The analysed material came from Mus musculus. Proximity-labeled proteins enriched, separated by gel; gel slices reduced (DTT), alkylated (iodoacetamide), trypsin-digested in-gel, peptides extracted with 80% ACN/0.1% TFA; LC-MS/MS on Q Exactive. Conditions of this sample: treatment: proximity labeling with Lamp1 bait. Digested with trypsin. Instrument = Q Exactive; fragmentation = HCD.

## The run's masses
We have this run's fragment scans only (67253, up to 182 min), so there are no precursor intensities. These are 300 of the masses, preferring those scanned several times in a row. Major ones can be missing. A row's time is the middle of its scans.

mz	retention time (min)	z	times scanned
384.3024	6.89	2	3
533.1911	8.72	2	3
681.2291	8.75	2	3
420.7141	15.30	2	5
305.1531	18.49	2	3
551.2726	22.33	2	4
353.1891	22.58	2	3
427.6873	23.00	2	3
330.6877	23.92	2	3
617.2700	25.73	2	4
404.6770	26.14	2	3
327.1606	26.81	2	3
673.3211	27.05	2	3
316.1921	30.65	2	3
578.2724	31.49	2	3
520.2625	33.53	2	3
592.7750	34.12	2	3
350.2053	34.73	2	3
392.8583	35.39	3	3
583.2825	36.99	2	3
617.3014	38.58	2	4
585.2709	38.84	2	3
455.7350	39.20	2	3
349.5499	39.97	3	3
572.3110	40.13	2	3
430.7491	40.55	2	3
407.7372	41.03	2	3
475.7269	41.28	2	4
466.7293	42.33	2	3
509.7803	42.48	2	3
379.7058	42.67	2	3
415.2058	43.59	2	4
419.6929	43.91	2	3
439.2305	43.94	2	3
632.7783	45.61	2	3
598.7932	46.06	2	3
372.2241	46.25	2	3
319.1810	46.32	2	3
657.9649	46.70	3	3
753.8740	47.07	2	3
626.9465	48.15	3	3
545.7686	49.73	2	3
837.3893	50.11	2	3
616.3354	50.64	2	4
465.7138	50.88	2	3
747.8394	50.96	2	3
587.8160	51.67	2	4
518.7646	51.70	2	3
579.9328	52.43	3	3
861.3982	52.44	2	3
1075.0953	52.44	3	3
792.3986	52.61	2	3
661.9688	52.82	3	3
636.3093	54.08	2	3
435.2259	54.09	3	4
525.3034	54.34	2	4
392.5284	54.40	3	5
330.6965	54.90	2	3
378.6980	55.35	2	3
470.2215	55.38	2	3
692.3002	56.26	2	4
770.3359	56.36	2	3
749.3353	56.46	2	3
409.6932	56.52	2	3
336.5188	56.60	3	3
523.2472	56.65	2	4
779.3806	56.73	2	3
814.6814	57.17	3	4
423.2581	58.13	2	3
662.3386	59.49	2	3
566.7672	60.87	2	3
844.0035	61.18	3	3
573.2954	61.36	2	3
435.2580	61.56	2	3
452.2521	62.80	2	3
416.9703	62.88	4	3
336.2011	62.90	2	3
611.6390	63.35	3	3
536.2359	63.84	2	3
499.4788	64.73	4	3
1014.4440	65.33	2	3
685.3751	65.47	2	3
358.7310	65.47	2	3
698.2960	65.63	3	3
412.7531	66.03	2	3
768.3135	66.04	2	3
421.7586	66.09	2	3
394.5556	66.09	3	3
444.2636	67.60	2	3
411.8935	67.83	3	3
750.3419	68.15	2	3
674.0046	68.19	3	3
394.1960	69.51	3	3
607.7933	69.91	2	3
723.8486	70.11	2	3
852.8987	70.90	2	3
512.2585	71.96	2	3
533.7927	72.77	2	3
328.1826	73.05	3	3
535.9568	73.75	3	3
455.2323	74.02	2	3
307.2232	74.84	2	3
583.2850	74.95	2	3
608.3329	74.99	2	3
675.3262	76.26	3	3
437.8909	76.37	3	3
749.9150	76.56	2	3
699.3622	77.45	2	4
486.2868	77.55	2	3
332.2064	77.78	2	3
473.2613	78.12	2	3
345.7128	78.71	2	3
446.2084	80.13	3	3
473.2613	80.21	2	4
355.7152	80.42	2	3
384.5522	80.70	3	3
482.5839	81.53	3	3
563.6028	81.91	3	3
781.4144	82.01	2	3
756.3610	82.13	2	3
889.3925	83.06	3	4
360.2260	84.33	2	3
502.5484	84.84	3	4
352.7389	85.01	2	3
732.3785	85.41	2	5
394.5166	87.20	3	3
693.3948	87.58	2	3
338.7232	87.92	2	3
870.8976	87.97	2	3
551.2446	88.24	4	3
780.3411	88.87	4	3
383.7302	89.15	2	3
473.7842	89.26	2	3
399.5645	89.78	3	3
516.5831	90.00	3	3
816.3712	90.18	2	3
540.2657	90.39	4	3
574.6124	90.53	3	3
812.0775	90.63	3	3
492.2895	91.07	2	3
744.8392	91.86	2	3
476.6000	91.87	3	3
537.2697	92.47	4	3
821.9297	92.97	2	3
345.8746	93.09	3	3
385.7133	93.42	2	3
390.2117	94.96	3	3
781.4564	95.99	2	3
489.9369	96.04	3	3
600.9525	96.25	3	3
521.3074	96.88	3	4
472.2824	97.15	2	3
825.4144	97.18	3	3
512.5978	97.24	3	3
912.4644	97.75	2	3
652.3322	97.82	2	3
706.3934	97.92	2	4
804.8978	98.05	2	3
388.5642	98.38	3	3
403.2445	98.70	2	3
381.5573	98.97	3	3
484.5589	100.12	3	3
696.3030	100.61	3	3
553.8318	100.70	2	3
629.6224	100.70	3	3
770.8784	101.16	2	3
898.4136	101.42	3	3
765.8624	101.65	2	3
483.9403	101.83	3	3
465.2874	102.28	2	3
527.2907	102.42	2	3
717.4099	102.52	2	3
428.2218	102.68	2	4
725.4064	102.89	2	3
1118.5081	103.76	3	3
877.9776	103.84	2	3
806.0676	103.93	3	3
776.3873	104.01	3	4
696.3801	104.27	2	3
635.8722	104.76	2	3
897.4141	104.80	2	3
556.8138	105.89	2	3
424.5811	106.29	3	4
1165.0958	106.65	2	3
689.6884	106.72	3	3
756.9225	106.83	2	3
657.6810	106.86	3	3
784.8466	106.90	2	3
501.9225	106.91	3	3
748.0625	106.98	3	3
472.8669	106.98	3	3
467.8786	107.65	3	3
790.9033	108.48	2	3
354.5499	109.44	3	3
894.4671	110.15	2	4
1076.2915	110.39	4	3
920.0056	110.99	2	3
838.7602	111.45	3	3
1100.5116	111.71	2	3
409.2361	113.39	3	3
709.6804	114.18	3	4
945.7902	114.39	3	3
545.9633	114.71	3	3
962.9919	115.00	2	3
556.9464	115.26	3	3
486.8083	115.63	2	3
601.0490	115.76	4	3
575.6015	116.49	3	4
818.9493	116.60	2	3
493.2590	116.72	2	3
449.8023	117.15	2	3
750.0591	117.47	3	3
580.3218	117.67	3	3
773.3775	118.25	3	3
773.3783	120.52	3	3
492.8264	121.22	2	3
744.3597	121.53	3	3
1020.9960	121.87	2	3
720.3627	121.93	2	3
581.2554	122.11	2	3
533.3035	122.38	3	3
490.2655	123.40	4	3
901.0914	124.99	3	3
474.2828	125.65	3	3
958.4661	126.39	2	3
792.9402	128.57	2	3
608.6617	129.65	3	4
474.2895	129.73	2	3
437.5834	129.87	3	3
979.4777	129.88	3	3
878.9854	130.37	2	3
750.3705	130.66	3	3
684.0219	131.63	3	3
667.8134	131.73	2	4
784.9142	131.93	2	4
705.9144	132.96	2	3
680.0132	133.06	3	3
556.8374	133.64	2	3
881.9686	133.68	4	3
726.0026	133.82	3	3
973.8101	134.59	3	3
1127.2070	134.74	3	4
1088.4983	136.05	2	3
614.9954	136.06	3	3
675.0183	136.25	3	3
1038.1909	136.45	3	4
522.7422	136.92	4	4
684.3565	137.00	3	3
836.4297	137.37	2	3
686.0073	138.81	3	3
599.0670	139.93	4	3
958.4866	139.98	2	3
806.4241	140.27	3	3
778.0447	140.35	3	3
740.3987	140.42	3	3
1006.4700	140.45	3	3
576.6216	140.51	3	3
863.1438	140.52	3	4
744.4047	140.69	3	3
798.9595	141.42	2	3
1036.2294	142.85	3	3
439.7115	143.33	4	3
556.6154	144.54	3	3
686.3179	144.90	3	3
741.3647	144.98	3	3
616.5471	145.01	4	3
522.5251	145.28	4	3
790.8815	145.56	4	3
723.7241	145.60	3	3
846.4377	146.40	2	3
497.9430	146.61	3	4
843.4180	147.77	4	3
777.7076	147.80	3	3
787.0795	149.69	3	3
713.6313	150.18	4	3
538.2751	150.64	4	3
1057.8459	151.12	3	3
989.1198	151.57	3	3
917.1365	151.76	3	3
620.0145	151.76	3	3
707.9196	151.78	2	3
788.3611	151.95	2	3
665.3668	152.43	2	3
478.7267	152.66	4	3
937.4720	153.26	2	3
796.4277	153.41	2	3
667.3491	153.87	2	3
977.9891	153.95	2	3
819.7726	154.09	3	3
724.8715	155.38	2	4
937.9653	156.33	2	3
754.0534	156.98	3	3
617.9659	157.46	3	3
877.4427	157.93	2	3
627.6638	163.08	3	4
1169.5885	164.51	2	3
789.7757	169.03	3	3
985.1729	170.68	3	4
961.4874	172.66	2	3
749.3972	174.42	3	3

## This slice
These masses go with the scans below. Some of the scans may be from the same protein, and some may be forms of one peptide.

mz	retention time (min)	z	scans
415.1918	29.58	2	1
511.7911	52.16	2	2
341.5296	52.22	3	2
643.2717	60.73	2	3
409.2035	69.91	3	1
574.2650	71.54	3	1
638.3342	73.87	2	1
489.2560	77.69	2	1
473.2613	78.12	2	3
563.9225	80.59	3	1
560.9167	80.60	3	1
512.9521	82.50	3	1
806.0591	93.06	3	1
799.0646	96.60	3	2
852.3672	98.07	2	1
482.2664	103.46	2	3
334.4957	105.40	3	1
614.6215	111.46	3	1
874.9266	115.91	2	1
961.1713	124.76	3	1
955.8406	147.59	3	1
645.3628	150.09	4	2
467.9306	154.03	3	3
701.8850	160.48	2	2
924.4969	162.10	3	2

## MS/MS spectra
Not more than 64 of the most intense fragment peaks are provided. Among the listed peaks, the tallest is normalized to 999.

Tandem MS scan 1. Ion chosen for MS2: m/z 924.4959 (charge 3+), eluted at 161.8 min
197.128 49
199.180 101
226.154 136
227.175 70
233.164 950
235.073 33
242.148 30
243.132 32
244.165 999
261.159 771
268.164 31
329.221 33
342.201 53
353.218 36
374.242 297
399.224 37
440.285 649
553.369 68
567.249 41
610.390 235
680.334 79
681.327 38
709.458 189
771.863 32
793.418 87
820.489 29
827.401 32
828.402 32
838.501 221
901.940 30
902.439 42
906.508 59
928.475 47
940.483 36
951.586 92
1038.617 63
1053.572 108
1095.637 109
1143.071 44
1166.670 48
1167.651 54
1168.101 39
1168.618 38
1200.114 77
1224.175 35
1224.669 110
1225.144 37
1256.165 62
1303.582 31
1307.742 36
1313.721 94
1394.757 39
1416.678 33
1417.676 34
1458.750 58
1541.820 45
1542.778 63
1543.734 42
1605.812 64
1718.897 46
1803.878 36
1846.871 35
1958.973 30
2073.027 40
Fragment assignments: {"internal PV": 197.128, "internal IL-CO": 199.180, "y2-H2O": 226.154, "internal IL": 227.175, "a2": 233.164, "internal SM[Oxidation]": 235.073, "internal IE": 243.132, "y2": 244.165, "b2": 261.159, "internal GIP": 268.164, "internal LLD": 342.201, "b3": 374.242, "internal IEVG": 399.224, "y4": 440.285, "y5": 553.369, "y6": 610.390, "y7": 709.458, "y8-H2O": 820.489, "y8": 838.501, "b16-H2O++": 901.940, "b16-NH3++": 902.439, "y17++": 928.475, "y9": 951.586, "y10": 1038.617, "b9": 1053.572, "y11": 1095.637, "y21++": 1143.071, "y12": 1224.669, "y23++": 1256.165, "b11": 1313.721, "y14": 1458.750, "y15-CH4SO": 1541.820, "y15": 1605.812, "y16": 1718.897}
Peptide call: FILLDNTVHLFSM[Oxidation]EGSIEVGIPVPK
Est. probability: 99%

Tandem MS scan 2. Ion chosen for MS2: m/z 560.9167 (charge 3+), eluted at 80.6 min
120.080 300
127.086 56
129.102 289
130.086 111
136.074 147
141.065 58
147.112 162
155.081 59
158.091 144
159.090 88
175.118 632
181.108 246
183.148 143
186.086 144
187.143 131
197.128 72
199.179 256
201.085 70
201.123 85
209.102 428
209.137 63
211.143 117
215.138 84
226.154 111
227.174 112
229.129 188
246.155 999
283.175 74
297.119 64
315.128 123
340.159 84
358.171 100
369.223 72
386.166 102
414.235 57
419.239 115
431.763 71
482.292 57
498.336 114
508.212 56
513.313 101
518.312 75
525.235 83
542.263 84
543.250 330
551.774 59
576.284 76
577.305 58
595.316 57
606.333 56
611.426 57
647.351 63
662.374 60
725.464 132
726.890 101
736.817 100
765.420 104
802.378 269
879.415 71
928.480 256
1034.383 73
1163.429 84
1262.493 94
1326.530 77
Fragment assignments: {"imm(F)": 120.080, "y1-H2O": 129.102, "y1-NH3": 130.086, "y1": 147.112, "a2": 181.108, "b2": 209.102, "y5++": 315.128, "b4": 419.239, "b5": 518.312, "b6": 647.351, "y12++": 736.817, "y8": 1034.383, "y9": 1163.429, "y10": 1262.493}
Peptide call: HAPLVEFEEEESDK plus a sodium ion in place of a proton (+21.982 Da), site not determined
Est. probability: 40%

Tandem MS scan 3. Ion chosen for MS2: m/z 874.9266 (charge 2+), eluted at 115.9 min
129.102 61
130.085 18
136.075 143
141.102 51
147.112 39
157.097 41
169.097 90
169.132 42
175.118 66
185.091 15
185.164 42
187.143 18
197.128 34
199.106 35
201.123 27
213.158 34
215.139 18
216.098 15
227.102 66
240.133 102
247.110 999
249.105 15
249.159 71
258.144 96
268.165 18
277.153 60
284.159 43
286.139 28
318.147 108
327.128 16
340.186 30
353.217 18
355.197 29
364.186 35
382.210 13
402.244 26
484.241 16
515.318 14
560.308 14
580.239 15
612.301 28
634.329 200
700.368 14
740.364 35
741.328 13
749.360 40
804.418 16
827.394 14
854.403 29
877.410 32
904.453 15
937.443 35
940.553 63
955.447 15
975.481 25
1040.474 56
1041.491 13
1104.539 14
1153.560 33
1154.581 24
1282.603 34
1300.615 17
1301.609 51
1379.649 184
Fragment assignments: {"imm(Y)": 136.075, "internal AP-CO": 141.102, "internal SP-CO": 157.097, "internal AP": 169.097, "internal PV-CO": 169.132, "internal SP": 185.091, "internal TI-CO": 187.143, "internal PV": 197.128, "internal LS": 201.123, "internal TI": 215.139, "internal GGT": 216.098, "internal VSA-H2O": 240.133, "y2": 247.110, "a2": 249.159, "internal VSA": 258.144, "b2": 277.153, "internal SPV": 284.159, "y3": 318.147, "internal PVSA": 355.197, "b3": 364.186, "internal PVSAE": 484.241, "b5": 560.308, "b7-H2O": 700.368, "y9-H2O": 827.394, "b9": 904.453, "b10": 975.481, "b14-H2O": 1300.615, "b14-NH3": 1301.609}
Peptide call: YLSPVSAEGAQGGTIAPM
Est. probability: 85%

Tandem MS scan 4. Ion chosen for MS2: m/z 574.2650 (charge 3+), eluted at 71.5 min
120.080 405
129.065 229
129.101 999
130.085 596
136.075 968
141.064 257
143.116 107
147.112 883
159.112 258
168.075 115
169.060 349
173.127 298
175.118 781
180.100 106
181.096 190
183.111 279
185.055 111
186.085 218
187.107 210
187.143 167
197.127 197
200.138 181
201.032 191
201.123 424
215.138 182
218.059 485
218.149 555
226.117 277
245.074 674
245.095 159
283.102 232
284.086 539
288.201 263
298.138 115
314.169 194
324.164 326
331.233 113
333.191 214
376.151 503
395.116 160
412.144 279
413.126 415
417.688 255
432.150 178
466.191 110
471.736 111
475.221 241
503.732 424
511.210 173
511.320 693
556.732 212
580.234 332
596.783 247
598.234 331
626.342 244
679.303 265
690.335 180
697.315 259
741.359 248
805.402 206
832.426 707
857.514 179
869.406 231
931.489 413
Fragment assignments: {"y1-H2O": 129.101, "y1-NH3": 130.085, "imm(Y)": 136.075, "y1": 147.112, "b2-H2O": 168.075, "b2-NH3": 169.060, "b2": 186.085, "y2-H2O": 200.138, "y2-NH3": 201.123, "y2": 218.149, "b3-H2O": 283.102, "b3-NH3": 284.086, "internal SVH": 324.164, "y3": 331.233, "internal YDP": 376.151, "b4-H2O": 412.144, "b4-NH3": 413.126, "b8-H2O++": 417.688, "y8++": 503.732, "b5-H2O": 511.210, "b10-H2O++": 556.732, "y10++": 596.783, "b7-H2O": 697.315, "y7": 869.406}
Peptide call: QGDEVSVHYDPM[Dioxidation]IAK
Est. probability: 85%

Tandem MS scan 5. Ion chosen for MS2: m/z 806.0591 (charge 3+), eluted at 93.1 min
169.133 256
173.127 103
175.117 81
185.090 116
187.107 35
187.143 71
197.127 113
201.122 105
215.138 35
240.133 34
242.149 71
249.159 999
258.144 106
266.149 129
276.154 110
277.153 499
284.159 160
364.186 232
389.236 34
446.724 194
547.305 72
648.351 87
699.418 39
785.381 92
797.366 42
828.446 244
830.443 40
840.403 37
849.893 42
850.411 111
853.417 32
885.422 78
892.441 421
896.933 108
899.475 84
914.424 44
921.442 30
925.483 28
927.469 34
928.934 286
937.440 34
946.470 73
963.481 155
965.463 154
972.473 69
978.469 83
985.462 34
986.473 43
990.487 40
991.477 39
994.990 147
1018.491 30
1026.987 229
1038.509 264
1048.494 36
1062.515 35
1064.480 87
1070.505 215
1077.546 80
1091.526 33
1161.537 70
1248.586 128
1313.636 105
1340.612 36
Fragment assignments: nothing assigned
Peptide call: unidentified

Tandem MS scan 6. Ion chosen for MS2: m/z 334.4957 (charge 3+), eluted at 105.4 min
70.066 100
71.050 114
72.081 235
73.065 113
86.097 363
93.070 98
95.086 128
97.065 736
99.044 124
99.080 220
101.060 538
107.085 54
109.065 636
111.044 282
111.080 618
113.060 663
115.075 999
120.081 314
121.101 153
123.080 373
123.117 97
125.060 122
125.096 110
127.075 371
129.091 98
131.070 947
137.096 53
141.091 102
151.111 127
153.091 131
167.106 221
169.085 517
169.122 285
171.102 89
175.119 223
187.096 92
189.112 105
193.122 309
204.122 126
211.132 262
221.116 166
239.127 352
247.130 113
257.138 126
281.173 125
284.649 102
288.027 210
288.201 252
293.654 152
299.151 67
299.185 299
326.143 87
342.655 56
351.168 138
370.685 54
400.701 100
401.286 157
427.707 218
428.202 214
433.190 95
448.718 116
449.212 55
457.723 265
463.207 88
Fragment assignments: {"imm(V)": 72.081, "imm(L/I)": 86.097, "imm(F)": 120.081, "y1": 175.119, "y2": 288.201, "y5-NH3++": 342.655, "y5++": 351.168, "y6++": 400.701, "y3": 401.286, "y7-H2O++": 448.718, "y7-NH3++": 449.212, "y7++": 457.723}
Peptide call: SNVDFLLR and a calcium ion in place of two protons (+37.947 Da), position not fixed by the fragments
Est. probability: 65%

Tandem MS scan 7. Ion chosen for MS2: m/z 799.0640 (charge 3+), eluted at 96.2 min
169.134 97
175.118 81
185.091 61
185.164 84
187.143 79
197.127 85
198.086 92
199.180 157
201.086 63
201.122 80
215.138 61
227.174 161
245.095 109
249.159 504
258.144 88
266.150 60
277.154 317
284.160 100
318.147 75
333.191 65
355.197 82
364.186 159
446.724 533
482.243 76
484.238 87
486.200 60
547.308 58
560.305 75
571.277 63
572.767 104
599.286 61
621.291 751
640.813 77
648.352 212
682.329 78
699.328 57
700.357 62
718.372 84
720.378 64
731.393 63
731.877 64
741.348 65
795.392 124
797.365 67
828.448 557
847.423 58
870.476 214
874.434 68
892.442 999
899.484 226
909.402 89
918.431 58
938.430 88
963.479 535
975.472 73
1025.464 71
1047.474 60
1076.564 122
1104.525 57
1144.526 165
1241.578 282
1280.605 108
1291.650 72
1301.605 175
Relative to scan 3, this peptide measures about 646.33 Da heavier. Shared peaks include that scan's b2, b3, b5 and b10.
Fragment assignments: {"internal PV-CO": 169.134, "internal SP": 185.091, "internal TI-CO": 187.143, "internal PV": 197.127, "internal AE": 201.086, "internal LS": 201.122, "internal TI": 215.138, "internal PM[Oxidation]": 245.095, "a2": 249.159, "y2-H2O": 258.144, "internal SPV-H2O": 266.150, "b2": 277.154, "internal SPV": 284.160, "internal PVSA": 355.197, "b3": 364.186, "y8++": 446.724, "y9++": 482.243, "internal PVSAE": 484.238, "y5": 547.308, "b5": 560.305, "y6": 648.352, "b7-H2O": 700.357, "b7": 718.372, "y7-CH4SO": 731.393, "y7": 795.392, "y8-CH4SO": 828.448, "b8": 847.423, "y8-H2O": 874.434, "y8": 892.442, "y9-CH4SO": 899.484, "y19++": 918.431, "y9": 963.479, "b10": 975.472, "y10": 1076.564, "b11": 1104.525, "b12-NH3": 1144.526, "y13": 1291.650, "b14-H2O": 1301.605}
Peptide call: YLSPVSAEGAQ[Deamidated]GGTIAPM[Oxidation]TGTIEK
Est. probability: 90%
Runners-up: YLSPVSAEGAQGGTIAPM[Oxidation]TGTIEK at M+1 - 5%
Deamidation and a 13C precursor both add about 1 Da.

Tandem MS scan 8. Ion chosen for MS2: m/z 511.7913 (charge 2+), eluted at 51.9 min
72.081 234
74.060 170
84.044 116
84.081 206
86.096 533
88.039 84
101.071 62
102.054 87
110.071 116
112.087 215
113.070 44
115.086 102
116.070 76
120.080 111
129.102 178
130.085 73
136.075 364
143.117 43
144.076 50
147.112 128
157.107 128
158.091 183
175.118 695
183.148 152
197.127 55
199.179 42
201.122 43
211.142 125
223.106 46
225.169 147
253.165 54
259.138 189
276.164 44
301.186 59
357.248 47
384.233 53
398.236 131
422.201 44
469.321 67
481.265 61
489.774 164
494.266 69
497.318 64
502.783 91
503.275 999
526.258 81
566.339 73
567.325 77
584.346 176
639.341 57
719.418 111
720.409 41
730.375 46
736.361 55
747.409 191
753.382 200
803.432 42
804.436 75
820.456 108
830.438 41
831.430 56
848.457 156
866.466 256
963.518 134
Fragment assignments: {"imm(T)": 74.060, "imm(L/I)": 86.096, "imm(R-NH3)": 112.087, "imm(Y)": 136.075, "y1-H2O": 157.107, "y1-NH3": 158.091, "y1": 175.118, "internal IS": 201.122, "b2-NH3": 253.165, "y2-NH3": 259.138, "y2": 276.164, "b3": 384.233, "y3-NH3": 422.201, "a4": 469.321, "b4": 497.318, "p-H2O++": 502.783, "p-NH3++": 503.275, "y4": 526.258, "b5-H2O": 566.339, "b5-NH3": 567.325, "b5": 584.346, "y5": 639.341, "a6": 719.418, "b6-NH3": 730.375, "y6-NH3": 736.361, "b6": 747.409, "y6": 753.382, "a7": 820.456, "b7-H2O": 830.438, "b7-NH3": 831.430, "b7": 848.457, "y7": 866.466}
Peptide call: RLNISYTR
Est. probability: 99%

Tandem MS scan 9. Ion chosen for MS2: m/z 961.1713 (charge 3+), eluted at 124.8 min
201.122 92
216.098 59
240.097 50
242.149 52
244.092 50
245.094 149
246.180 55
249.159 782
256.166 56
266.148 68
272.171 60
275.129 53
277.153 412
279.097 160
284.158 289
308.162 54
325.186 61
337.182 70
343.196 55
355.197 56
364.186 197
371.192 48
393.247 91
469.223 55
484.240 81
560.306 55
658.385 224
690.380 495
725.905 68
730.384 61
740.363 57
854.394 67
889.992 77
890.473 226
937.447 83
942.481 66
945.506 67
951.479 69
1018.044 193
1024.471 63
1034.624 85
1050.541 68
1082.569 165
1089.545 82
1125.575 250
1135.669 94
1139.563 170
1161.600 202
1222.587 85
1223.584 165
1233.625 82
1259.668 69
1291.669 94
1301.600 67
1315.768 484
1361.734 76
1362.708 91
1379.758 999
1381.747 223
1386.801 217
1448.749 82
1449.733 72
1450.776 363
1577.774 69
Fragment assignments: {"internal LS": 201.122, "internal GGT": 216.098, "internal PM[Oxidation]": 245.094, "y2": 246.180, "a2": 249.159, "internal SPV-H2O": 266.148, "b2": 277.153, "internal SPV": 284.158, "internal GTIA": 343.196, "internal PVSA": 355.197, "b3": 364.186, "internal SPVS": 371.192, "y3": 393.247, "internal PVSAE": 484.240, "b5": 560.306, "y12-CH4SO++": 658.385, "y12++": 690.380, "y13++": 725.905, "y17++": 889.992, "y18-NH3++": 945.506, "y20++": 1018.044, "y9": 1034.624, "y21++": 1082.569, "y10": 1135.669, "y23++": 1161.600, "y25++": 1259.668, "b14-NH3": 1301.600, "y12-H2O": 1361.734, "y12": 1379.758, "y13-CH4SO": 1386.801, "y13": 1450.776}
Peptide call: YLSPVSAEGAQGGTIAPM[Oxidation]TGTIEK[Methyl]VFVK
Est. probability: 35%
Runners-up: YLSPVSAEGAQGGTIAPM[Oxidation]TGTIE[Methyl]KVFVK - 5%
These differ only in where the modification sits.

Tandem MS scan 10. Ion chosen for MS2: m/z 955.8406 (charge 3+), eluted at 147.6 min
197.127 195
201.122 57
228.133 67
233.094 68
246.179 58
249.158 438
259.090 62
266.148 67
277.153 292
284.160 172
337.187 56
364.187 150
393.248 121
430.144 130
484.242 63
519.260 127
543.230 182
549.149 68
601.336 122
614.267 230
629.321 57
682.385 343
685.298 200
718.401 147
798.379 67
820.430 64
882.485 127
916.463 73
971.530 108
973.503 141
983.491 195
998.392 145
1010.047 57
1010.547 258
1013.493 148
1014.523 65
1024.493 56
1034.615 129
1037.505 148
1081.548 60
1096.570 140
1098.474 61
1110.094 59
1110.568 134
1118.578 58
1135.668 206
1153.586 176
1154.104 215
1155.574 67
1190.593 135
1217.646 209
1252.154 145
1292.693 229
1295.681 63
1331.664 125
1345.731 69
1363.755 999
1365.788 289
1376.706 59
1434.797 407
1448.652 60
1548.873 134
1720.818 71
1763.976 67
Fragment assignments: {"y3++": 197.127, "y2": 246.179, "a2": 249.158, "internal SPV-H2O": 266.148, "b2": 277.153, "internal SPV": 284.160, "b3": 364.187, "y3": 393.248, "internal PVSAE": 484.242, "b6-H2O": 629.321, "y12++": 682.385, "y20++": 1010.047, "y9": 1034.615, "y22++": 1110.094, "y10": 1135.668, "y23++": 1153.586, "y12-H2O": 1345.731, "y12": 1363.755, "y13": 1434.797}
Peptide call: YLSPVSAEGAQGGTIAPMTGTIEK[Methyl]VFVK
Est. probability: 30%
Runners-up: YLSPVSAEGAQGGTIAPMTGTIE[Methyl]KVFVK - 5%
These differ only in where the modification sits.

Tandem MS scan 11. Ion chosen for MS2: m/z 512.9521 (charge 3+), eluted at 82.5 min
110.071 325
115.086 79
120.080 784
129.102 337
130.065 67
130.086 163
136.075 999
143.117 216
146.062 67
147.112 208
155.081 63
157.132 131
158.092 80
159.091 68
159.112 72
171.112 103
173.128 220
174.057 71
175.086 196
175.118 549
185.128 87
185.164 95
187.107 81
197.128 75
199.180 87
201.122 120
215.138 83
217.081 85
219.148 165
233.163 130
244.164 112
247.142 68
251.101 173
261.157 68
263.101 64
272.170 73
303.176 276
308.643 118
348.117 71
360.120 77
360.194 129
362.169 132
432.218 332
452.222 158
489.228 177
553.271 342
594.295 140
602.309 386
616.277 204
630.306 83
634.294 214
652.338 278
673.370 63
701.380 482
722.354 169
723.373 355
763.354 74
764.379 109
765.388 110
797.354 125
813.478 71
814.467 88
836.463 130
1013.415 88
Fragment assignments: nothing assigned
Peptide call: unassigned

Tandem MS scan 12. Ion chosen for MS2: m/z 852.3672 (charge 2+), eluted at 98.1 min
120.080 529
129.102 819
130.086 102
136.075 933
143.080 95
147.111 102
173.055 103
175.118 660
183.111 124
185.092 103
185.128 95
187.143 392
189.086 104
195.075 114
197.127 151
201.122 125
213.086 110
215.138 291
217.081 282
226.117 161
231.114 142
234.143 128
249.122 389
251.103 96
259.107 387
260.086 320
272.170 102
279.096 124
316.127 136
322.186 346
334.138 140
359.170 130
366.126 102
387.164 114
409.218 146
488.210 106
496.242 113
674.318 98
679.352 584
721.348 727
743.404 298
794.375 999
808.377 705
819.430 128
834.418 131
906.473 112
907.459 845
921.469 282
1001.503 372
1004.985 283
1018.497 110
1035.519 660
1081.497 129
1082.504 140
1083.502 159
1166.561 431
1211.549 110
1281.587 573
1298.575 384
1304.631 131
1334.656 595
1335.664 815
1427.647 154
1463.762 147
Fragment assignments: {"imm(F)": 120.080, "imm(Y)": 136.075, "b2": 173.055, "y1": 175.118, "b3": 260.086, "y2": 322.186, "internal SYD": 366.126, "y3": 409.218, "y5": 679.352, "y6": 794.375, "y7": 907.459, "y8-NH3": 1018.497, "y8": 1035.519, "y9": 1166.561, "y10": 1281.587}
Peptide call: DGSYDMQIDNK[Formyl]SFR
Est. probability: 90%

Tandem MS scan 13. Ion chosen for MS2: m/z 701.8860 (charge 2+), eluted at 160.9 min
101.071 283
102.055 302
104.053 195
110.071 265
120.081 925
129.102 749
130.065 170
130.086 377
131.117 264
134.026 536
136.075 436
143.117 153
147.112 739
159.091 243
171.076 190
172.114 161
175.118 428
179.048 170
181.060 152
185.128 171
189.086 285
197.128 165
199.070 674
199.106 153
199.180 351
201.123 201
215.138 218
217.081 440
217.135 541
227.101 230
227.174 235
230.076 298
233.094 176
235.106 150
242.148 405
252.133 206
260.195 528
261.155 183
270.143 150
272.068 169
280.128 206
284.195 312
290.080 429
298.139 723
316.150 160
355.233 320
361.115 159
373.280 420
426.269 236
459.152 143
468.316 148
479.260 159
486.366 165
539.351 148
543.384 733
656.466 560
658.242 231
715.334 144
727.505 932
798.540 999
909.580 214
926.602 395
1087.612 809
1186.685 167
Fragment assignments: {"a1": 102.055, "y1-H2O": 129.102, "y1-NH3": 130.086, "y1": 147.112, "internal AL": 185.128, "a2": 189.086, "b2-H2O": 199.070, "internal LI-CO": 199.180, "b2": 217.081, "internal LI": 227.174, "internal ALG": 242.148, "y2": 260.195, "internal LGL": 284.195, "internal C[Carbamidomethyl]Q[Deamidated]": 290.080, "b3-H2O": 298.139, "b3": 316.150, "internal ALGL": 355.233, "internal C[Carbamidomethyl]Q[Deamidated]A": 361.115, "y3": 373.280, "y4": 486.366, "y5": 543.384, "y6": 656.466, "b6-H2O": 658.242, "y7": 727.505, "y8": 798.540, "y10": 1087.612, "y11": 1186.685}
Peptide call: ESVC[Carbamidomethyl]Q[Deamidated]AALGLILK
Est. probability: 95%

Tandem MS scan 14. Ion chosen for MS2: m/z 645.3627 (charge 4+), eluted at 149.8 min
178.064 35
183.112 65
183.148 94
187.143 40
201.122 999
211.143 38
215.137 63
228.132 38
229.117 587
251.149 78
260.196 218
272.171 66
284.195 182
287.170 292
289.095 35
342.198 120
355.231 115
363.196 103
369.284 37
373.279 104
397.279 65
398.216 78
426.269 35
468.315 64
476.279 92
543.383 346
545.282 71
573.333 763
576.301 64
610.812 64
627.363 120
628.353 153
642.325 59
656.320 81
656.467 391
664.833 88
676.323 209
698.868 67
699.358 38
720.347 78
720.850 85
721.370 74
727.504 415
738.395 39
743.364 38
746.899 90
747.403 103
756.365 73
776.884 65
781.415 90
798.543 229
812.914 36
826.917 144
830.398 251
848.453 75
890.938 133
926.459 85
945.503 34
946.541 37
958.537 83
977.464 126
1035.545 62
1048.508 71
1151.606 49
Relative to scan 13, the neutral mass is about 1175.66 Da heavier. The peaks in common include that scan's y2, y3, y5, y6, y7 and y8.
Fragment assignments: {"internal LP-CO": 183.148, "y3++": 187.143, "a2": 201.122, "internal LP": 211.143, "internal TI": 215.137, "b2": 229.117, "y2": 260.196, "internal LGL": 284.195, "internal C[Carbamidomethyl]Q": 289.095, "b3": 342.198, "internal ALGL": 355.231, "y3": 373.279, "internal LGLI": 397.279, "y5": 543.383, "y12-NH3++": 628.353, "y6": 656.467, "y7": 727.504, "b14++": 746.899, "b14++ isotope": 747.403, "y8": 798.543, "b15++": 826.917, "b16++": 890.938, "b17++": 926.459, "y18++": 958.537, "b10": 1035.545, "b22-NH3++": 1151.606}
Peptide call: DLLPSHSTIAK[Methyl]ESVC[Carbamidomethyl]QAALGLILK
Est. probability: 70%
Runners-up: DLLPSHSTIAKE[Methyl]SVC[Carbamidomethyl]QAALGLILK - 15%
These differ only in where the modification sits.

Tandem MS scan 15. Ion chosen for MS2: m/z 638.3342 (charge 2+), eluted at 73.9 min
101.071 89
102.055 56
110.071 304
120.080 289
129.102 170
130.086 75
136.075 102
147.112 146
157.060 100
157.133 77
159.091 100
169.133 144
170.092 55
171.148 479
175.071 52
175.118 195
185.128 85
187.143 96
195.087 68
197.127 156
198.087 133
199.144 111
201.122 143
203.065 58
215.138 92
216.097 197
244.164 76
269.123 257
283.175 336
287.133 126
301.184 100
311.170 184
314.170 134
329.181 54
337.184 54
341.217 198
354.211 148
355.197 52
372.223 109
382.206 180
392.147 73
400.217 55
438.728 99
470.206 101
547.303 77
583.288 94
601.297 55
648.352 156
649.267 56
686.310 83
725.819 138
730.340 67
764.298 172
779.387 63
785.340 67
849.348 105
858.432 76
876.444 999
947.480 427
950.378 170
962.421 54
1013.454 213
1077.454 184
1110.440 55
Fragment assignments: {"imm(E)": 102.055, "y1-H2O": 129.102, "y1-NH3": 130.086, "y1": 147.112, "b3-H2O": 198.087, "b3": 216.097, "a4": 301.184, "b4-H2O": 311.170, "b4": 329.181, "a5": 372.223, "b5-H2O": 382.206, "b5": 400.217, "y8++": 438.728, "y5": 547.303, "internal PMTGTI": 601.297, "y6": 648.352, "y7": 779.387, "y8-H2O": 858.432, "y8": 876.444, "y9": 947.480}
Peptide call: GGTIAPMTGTIEK
Est. probability: 99%

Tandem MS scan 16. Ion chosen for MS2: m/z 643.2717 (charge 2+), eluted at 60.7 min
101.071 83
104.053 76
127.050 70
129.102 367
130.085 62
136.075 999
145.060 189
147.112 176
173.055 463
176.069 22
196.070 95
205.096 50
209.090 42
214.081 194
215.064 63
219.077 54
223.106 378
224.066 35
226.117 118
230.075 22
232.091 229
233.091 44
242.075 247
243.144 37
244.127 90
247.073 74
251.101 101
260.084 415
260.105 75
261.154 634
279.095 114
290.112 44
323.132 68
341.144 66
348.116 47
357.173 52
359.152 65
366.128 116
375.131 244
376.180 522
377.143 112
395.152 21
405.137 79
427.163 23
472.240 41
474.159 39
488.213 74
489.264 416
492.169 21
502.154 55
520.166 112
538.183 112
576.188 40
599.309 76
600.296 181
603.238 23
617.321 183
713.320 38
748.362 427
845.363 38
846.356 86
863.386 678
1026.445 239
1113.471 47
Relative to scan 12, the neutral mass is about 418.19 Da lighter. The peaks in common include scan 12's b2 and b3. Moved by the same mass: scan 12's y5 to 261.154 (y2 here), y6 to 376.180 (y3 here), y7 to 489.264 (y4 here), y8 to 617.321 (y5 here), y9 to 748.362 (y6 here).
Fragment assignments: {"imm(Q)": 101.071, "imm(M)": 104.053, "y1-H2O": 129.102, "y1-NH3": 130.085, "imm(Y)": 136.075, "a2": 145.060, "y1": 147.112, "b2": 173.055, "internal DM-CO": 219.077, "internal SY-CO": 223.106, "internal DN": 230.075, "a3": 232.091, "internal SY-H2O": 233.091, "b3-H2O": 242.075, "y2-H2O": 243.144, "y2-NH3": 244.127, "internal DM": 247.073, "internal SY": 251.101, "b3": 260.084, "internal MQ": 260.105, "y2": 261.154, "internal YD": 279.095, "internal SYD-H2O": 348.116, "internal QID": 357.173, "y3-NH3": 359.152, "internal SYD": 366.128, "internal DMQ": 375.131, "y3": 376.180, "b4-H2O": 405.137, "y4-NH3": 472.240, "internal DMQI": 488.213, "y4": 489.264, "b5-H2O": 520.166, "y5-H2O": 599.309, "y5-NH3": 600.296, "y5": 617.321, "y6": 748.362, "y7-NH3": 846.356, "y7": 863.386, "y8": 1026.445, "y9": 1113.471}
Peptide call: DGSYDMQIDNK
Est. probability: 99%

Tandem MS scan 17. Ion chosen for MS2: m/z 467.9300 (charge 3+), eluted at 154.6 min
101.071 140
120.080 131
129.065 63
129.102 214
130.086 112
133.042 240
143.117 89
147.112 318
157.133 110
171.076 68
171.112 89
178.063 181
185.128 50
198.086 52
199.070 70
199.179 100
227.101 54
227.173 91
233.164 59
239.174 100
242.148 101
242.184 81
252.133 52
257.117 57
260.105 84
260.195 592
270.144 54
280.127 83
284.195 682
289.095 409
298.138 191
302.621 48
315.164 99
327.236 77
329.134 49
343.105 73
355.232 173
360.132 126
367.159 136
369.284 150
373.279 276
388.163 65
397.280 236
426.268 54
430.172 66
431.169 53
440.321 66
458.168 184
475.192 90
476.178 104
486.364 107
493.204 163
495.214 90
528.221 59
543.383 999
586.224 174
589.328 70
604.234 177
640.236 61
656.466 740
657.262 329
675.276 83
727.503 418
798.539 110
Against scan 13, this peptide measures about 0.99 Da lighter. Recurring here: that scan's y1, y2, y3, y4, y5, y6, y7 and y8.
Fragment assignments: {"imm(Q)": 101.071, "y1-H2O": 129.102, "y1-NH3": 130.086, "imm(C(cam))": 133.042, "internal LG-CO": 143.117, "y1": 147.112, "internal AL-CO": 157.133, "internal LG": 171.112, "internal AL": 185.128, "b2-H2O": 199.070, "internal LI-CO": 199.179, "internal LI": 227.173, "internal ALG": 242.148, "y2-H2O": 242.184, "internal VC[Carbamidomethyl]": 260.105, "y2": 260.195, "internal LGL": 284.195, "internal C[Carbamidomethyl]Q": 289.095, "b3-H2O": 298.138, "internal ALGL": 355.232, "internal C[Carbamidomethyl]QA": 360.132, "y3": 373.279, "internal VC[Carbamidomethyl]Q": 388.163, "internal LGLI": 397.280, "internal C[Carbamidomethyl]QAA": 431.169, "b4-H2O": 458.168, "internal SVC[Carbamidomethyl]Q": 475.192, "b4": 476.178, "y4": 486.364, "y5": 543.383, "b5-H2O": 586.224, "b5": 604.234, "y6": 656.466, "b6-H2O": 657.262, "b6": 675.276, "y7": 727.503, "y8": 798.539}
Peptide call: ESVC[Carbamidomethyl]QAALGLILK
Est. probability: 99%

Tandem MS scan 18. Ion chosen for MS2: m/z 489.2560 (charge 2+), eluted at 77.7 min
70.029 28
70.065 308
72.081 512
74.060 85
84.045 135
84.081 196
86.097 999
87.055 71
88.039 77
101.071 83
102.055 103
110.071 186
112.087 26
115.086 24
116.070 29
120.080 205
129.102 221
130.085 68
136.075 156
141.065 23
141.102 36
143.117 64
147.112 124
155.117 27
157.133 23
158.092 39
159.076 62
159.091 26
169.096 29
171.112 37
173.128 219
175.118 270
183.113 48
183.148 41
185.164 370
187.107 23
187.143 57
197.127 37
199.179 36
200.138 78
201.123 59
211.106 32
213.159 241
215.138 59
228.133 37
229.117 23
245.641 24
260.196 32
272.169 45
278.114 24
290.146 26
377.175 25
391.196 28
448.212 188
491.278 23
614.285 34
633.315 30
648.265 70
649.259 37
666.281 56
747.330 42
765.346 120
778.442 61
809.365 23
Fragment assignments: {"imm(V)": 72.081, "imm(L/I)": 86.097, "imm(D)": 88.039, "imm(R-NH3)": 112.087, "internal AS-H2O": 141.065, "y1-NH3": 158.092, "internal AS": 159.076, "imm(W)": 159.091, "y1": 175.118, "a2": 185.164, "b2": 213.159, "y2": 290.146, "y3": 377.175, "y4": 448.212, "y5-H2O": 648.265, "y5-NH3": 649.259, "y5": 666.281, "y6": 765.346}
Peptide call: LVVW[Dioxidation]ASDR
Est. probability: 90%

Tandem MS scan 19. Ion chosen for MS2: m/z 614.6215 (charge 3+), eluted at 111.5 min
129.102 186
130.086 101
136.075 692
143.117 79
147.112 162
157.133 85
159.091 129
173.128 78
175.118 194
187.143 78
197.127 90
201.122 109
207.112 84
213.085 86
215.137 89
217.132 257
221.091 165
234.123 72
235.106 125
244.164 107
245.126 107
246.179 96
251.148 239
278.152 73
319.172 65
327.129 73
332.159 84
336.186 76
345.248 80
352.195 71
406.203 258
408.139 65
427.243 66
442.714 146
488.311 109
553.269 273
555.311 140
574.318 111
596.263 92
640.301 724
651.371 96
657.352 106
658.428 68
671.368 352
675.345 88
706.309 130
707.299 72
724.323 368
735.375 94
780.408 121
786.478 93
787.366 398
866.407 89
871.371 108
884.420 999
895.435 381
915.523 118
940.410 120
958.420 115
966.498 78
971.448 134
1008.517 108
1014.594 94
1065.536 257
Fragment assignments: {"y1": 175.118, "internal FS-CO": 207.112, "internal PF-CO": 217.132, "internal FS": 235.106, "internal PF": 245.126, "b2": 251.148, "y3": 319.172, "internal FSP": 332.159, "b3": 352.195, "y4": 406.203, "y8++": 442.714, "y5": 553.269, "b5": 596.263, "y6": 640.301, "b6-H2O": 706.309, "b6-NH3": 707.299, "b6": 724.323, "y7": 787.366, "y8-H2O": 866.407, "y8": 884.420, "b8-H2O": 940.410, "b8": 958.420, "y9": 971.448}
Peptide call: LHTQ[Deamidated]DQFSPFSFSSGR
Est. probability: 90%
Runners-up: LHTQDQ[Deamidated]FSPFSFSSGR - 5%
These differ only in where the modification sits.

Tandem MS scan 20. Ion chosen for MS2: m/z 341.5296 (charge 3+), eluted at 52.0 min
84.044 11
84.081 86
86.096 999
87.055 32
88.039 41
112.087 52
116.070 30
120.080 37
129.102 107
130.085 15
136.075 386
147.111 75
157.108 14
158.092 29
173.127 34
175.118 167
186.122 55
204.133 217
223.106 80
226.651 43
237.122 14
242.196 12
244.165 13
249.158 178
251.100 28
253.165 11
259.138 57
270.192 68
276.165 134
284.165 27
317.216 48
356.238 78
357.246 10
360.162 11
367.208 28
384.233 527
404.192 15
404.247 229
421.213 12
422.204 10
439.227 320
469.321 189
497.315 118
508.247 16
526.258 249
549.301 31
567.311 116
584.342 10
Same neutral mass as scan 8, in a different charge state and at about the same time. Shared peaks include scan 8's b3, b4, b5, y1, y2 and y4.
Fragment assignments: {"imm(L/I)": 86.096, "imm(N)": 87.055, "imm(R-NH3)": 112.087, "imm(Y)": 136.075, "y1-H2O": 157.108, "y1-NH3": 158.092, "y1": 175.118, "internal SY-CO": 223.106, "a2": 242.196, "internal SY": 251.100, "b2-NH3": 253.165, "y2-NH3": 259.138, "b2": 270.192, "y2": 276.165, "b5-NH3++": 284.165, "a3": 356.238, "b3-NH3": 367.208, "b3": 384.233, "y3-H2O": 421.213, "y3-NH3": 422.204, "y3": 439.227, "a4": 469.321, "b4": 497.315, "y4-H2O": 508.247, "y4": 526.258, "b5": 584.342}
Peptide call: RLNISYTR
Est. probability: 99%

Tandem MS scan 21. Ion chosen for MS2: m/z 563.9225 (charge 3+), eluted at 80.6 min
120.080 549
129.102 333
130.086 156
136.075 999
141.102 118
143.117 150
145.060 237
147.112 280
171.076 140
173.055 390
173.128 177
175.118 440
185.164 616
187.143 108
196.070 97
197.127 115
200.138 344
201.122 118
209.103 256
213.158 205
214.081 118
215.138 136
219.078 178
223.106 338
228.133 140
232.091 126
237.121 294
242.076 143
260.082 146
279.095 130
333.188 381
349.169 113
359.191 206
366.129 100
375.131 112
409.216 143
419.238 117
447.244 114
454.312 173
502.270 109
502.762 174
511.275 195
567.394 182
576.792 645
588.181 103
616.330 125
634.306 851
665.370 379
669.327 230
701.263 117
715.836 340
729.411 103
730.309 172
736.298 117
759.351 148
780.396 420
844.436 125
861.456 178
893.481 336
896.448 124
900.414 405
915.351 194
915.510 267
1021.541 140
Against scan 12, the neutral mass is about 13.97 Da lighter. The peaks in common include scan 12's b2, y1 and y3. Shifted by that mass: that scan's y5 to 665.370, y6 to 780.396, y7 to 893.481, y8 to 1021.541.
Fragment assignments: {"imm(F)": 120.080, "imm(Y)": 136.075, "a2": 145.060, "b2": 173.055, "y1": 175.118, "a3": 232.091, "b3-H2O": 242.076, "internal YD": 279.095, "y5++": 333.188, "internal SYD": 366.129, "internal DMQ": 375.131, "y3": 409.216, "y7++": 447.244, "y8-H2O++": 502.270, "y8-NH3++": 502.762, "y8++": 511.275, "y9++": 576.792, "y10++": 634.306, "y5": 665.370, "y11++": 715.836, "y12++": 759.351, "y6": 780.396, "y7": 893.481, "y8": 1021.541}
Peptide call: DGSYDMQIDNK[Methyl]SFR
Est. probability: 85%

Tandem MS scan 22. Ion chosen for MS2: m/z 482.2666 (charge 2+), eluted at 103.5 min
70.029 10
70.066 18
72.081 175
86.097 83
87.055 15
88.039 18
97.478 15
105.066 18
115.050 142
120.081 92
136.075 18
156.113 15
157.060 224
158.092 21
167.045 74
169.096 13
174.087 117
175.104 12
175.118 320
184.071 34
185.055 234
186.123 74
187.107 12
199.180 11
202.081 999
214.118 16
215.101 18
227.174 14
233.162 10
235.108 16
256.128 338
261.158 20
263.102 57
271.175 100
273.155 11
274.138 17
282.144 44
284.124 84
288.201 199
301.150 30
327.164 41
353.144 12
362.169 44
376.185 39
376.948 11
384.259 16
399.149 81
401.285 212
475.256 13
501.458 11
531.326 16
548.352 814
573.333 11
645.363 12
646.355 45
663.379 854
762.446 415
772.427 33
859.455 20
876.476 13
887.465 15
Fragment assignments: {"imm(V)": 72.081, "imm(L/I)": 86.097, "imm(N)": 87.055, "imm(D)": 88.039, "imm(F)": 120.081, "y1-NH3": 158.092, "a2": 174.087, "y1": 175.118, "b2-H2O": 184.071, "b2-NH3": 185.055, "internal NV-CO": 186.123, "internal VD-CO": 187.107, "internal LL-CO": 199.180, "b2": 202.081, "internal NV": 214.118, "internal VD": 215.101, "internal LL": 227.174, "internal FL-CO": 233.162, "internal DF-CO": 235.108, "internal FL": 261.158, "internal DF": 263.102, "y2-NH3": 271.175, "a3": 273.155, "b3-NH3": 284.124, "y2": 288.201, "b3": 301.150, "internal VDF": 362.169, "internal DFL": 376.185, "y3-NH3": 384.259, "b4-NH3": 399.149, "y3": 401.285, "internal VDFL": 475.256, "y4-NH3": 531.326, "y4": 548.352, "y5-H2O": 645.363, "y5-NH3": 646.355, "y5": 663.379, "y6": 762.446, "y7-NH3": 859.455}
Peptide call: SNVDFLLR
Est. probability: 99%

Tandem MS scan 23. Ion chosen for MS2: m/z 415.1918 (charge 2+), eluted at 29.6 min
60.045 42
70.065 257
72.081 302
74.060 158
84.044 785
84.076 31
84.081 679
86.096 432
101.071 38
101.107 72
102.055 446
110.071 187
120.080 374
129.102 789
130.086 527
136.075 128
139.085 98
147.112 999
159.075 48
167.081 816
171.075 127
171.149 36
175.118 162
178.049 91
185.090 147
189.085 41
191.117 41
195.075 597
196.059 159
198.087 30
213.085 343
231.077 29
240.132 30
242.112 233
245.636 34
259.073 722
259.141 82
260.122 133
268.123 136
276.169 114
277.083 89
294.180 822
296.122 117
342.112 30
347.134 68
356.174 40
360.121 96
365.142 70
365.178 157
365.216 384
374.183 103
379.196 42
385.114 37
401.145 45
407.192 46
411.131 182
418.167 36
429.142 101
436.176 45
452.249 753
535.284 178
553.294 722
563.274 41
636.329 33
Fragment assignments: {"imm(S)": 60.045, "imm(T)": 74.060, "imm(E-H2O)": 84.044, "imm(K-NH3)": 84.081, "imm(K)": 101.107, "a1": 102.055, "imm(F)": 120.080, "y1-H2O": 129.102, "y1-NH3": 130.086, "y1": 147.112, "internal SA": 159.075, "internal TS-H2O": 171.075, "internal TS": 189.085, "b2-CH4SO": 213.085, "internal TSA-H2O": 242.112, "b2-H2O": 259.073, "internal TSA": 260.122, "y2-H2O": 276.169, "b2": 277.083, "y2": 294.180, "b3-H2O": 360.121, "y3": 365.216, "internal TSAF": 407.192, "y4": 452.249, "y5-H2O": 535.284, "y5": 553.294, "y6-CH4SO": 636.329}
Peptide call: EM[Oxidation]TSAFK
Est. probability: 99%

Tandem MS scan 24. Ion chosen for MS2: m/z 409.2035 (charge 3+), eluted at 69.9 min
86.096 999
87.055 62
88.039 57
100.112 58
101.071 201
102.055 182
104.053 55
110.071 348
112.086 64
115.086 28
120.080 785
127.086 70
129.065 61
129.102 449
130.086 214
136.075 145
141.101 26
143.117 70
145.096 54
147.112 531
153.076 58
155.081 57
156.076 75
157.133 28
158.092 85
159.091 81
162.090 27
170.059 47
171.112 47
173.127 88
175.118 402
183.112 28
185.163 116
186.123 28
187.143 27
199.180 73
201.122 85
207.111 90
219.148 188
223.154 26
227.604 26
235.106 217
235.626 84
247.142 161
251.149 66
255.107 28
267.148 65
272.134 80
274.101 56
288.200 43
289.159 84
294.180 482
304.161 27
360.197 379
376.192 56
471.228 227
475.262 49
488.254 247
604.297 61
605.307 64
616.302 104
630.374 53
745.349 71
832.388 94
Fragment assignments: {"imm(N)": 87.055, "imm(Q)": 101.071, "imm(E)": 102.055, "imm(R-NH3)": 112.086, "imm(F)": 120.080, "y1-NH3": 158.092, "y1": 175.118, "a2": 219.148, "b2": 247.142, "y2-NH3": 272.134, "internal SEG": 274.101, "y2": 289.159, "y3": 360.197, "y4-NH3": 471.228, "y4": 488.254, "y7": 745.349, "y8": 832.388}
Peptide call: VFFSEGAQANR
Est. probability: 99%

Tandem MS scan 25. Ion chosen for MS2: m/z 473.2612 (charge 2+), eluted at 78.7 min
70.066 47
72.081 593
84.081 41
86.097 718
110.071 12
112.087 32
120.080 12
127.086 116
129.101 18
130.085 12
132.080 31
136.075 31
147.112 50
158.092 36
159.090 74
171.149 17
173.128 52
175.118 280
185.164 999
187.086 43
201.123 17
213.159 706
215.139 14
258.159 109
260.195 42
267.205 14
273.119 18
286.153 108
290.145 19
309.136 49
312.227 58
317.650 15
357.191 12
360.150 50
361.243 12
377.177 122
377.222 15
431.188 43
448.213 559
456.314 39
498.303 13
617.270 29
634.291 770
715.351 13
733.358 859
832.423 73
Compared with scan 18, this peptide measures about 31.99 Da lighter. The peaks in common include that scan's b2, y1, y2, y3 and y4. Shifted by that mass: that scan's y5 to 634.291, y6 to 733.358.
Fragment assignments: {"imm(V)": 72.081, "imm(L/I)": 86.097, "imm(R-NH3)": 112.087, "y1-NH3": 158.092, "imm(W)": 159.090, "y1": 175.118, "a2": 185.164, "b2": 213.159, "internal VW-CO": 258.159, "y2-NH3": 273.119, "internal VW": 286.153, "y2": 290.145, "y5-NH3++": 309.136, "b3": 312.227, "y5++": 317.650, "internal VWA": 357.191, "y3-NH3": 360.150, "y3": 377.177, "y4-NH3": 431.188, "y4": 448.213, "b4": 498.303, "y5-NH3": 617.270, "y5": 634.291, "y6-H2O": 715.351, "y6": 733.358, "y7": 832.423}
Peptide call: LVVWASDR
Est. probability: 99%

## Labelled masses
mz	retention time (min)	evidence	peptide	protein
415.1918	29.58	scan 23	EM[Oxidation]TSAFK	Mccc1
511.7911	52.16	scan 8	RLNISYTR	Mccc1
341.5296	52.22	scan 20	RLNISYTR	Mccc1
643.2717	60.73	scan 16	DGSYDMQIDNK	Mccc1
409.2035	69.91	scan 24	VFFSEGAQANR	Mccc1
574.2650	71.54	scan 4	QGDEVSVHYDPM[Dioxidation]IAK	Mccc1
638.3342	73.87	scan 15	GGTIAPMTGTIEK	Mccc1
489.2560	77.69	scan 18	LVVW[Dioxidation]ASDR	Mccc1
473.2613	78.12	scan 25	LVVWASDR	Mccc1
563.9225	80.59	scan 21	DGSYDMQIDNK[Methyl]SFR	Mccc1
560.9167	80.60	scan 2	HAPLVEFEEEESDK with a sodium ion in place of a proton (+21.982 Da); the site is not settled (only a guess)	Mccc1, if the peptide is right
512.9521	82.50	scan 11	no label	-
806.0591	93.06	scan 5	no label	-
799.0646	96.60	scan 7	YLSPVSAEGAQ[Deamidated]GGTIAPM[Oxidation]TGTIEK	Mccc1
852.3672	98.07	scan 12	DGSYDMQIDNK[Formyl]SFR	Mccc1
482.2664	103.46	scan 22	SNVDFLLR	Mccc1
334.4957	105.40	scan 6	SNVDFLLR with a calcium ion in place of two protons (+37.947 Da) (unlocalised) (uncertain)	Mccc1, if the peptide is right
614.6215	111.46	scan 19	LHTQ[Deamidated]DQFSPFSFSSGR (site uncertain)	Mccc1
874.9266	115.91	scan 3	YLSPVSAEGAQGGTIAPM	Mccc1
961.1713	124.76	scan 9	YLSPVSAEGAQGGTIAPM[Oxidation]TGTIEK[Methyl]VFVK (only a guess)	Mccc1, if the peptide is right
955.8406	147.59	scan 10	YLSPVSAEGAQGGTIAPMTGTIEK[Methyl]VFVK (only a guess)	Mccc1, if the peptide is right
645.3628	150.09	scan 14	DLLPSHSTIAK[Methyl]ESVC[Carbamidomethyl]QAALGLILK (site uncertain)	Mccc1
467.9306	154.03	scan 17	ESVC[Carbamidomethyl]QAALGLILK	Mccc1
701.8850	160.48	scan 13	ESVC[Carbamidomethyl]Q[Deamidated]AALGLILK	Mccc1
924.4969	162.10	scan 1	FILLDNTVHLFSM[Oxidation]EGSIEVGIPVPK	Mccc1

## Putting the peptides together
- Scans 1, 3, 4, 7, 8, 12, 13, 14, 15, 16, 17, 18, 19, 20, 21, 22, 23, 24 and 25: 15 peptides of Methylcrotonoyl-CoA carboxylase subunit alpha, mitochondrial (Mccc1, Q99MR8). These scans cover residues 418-440, 461-468, 491-514, 517-547, 567-580, 607-655 and 693-703 of its 717 residues. Scans 2, 6, 9 and 10 may belong here too.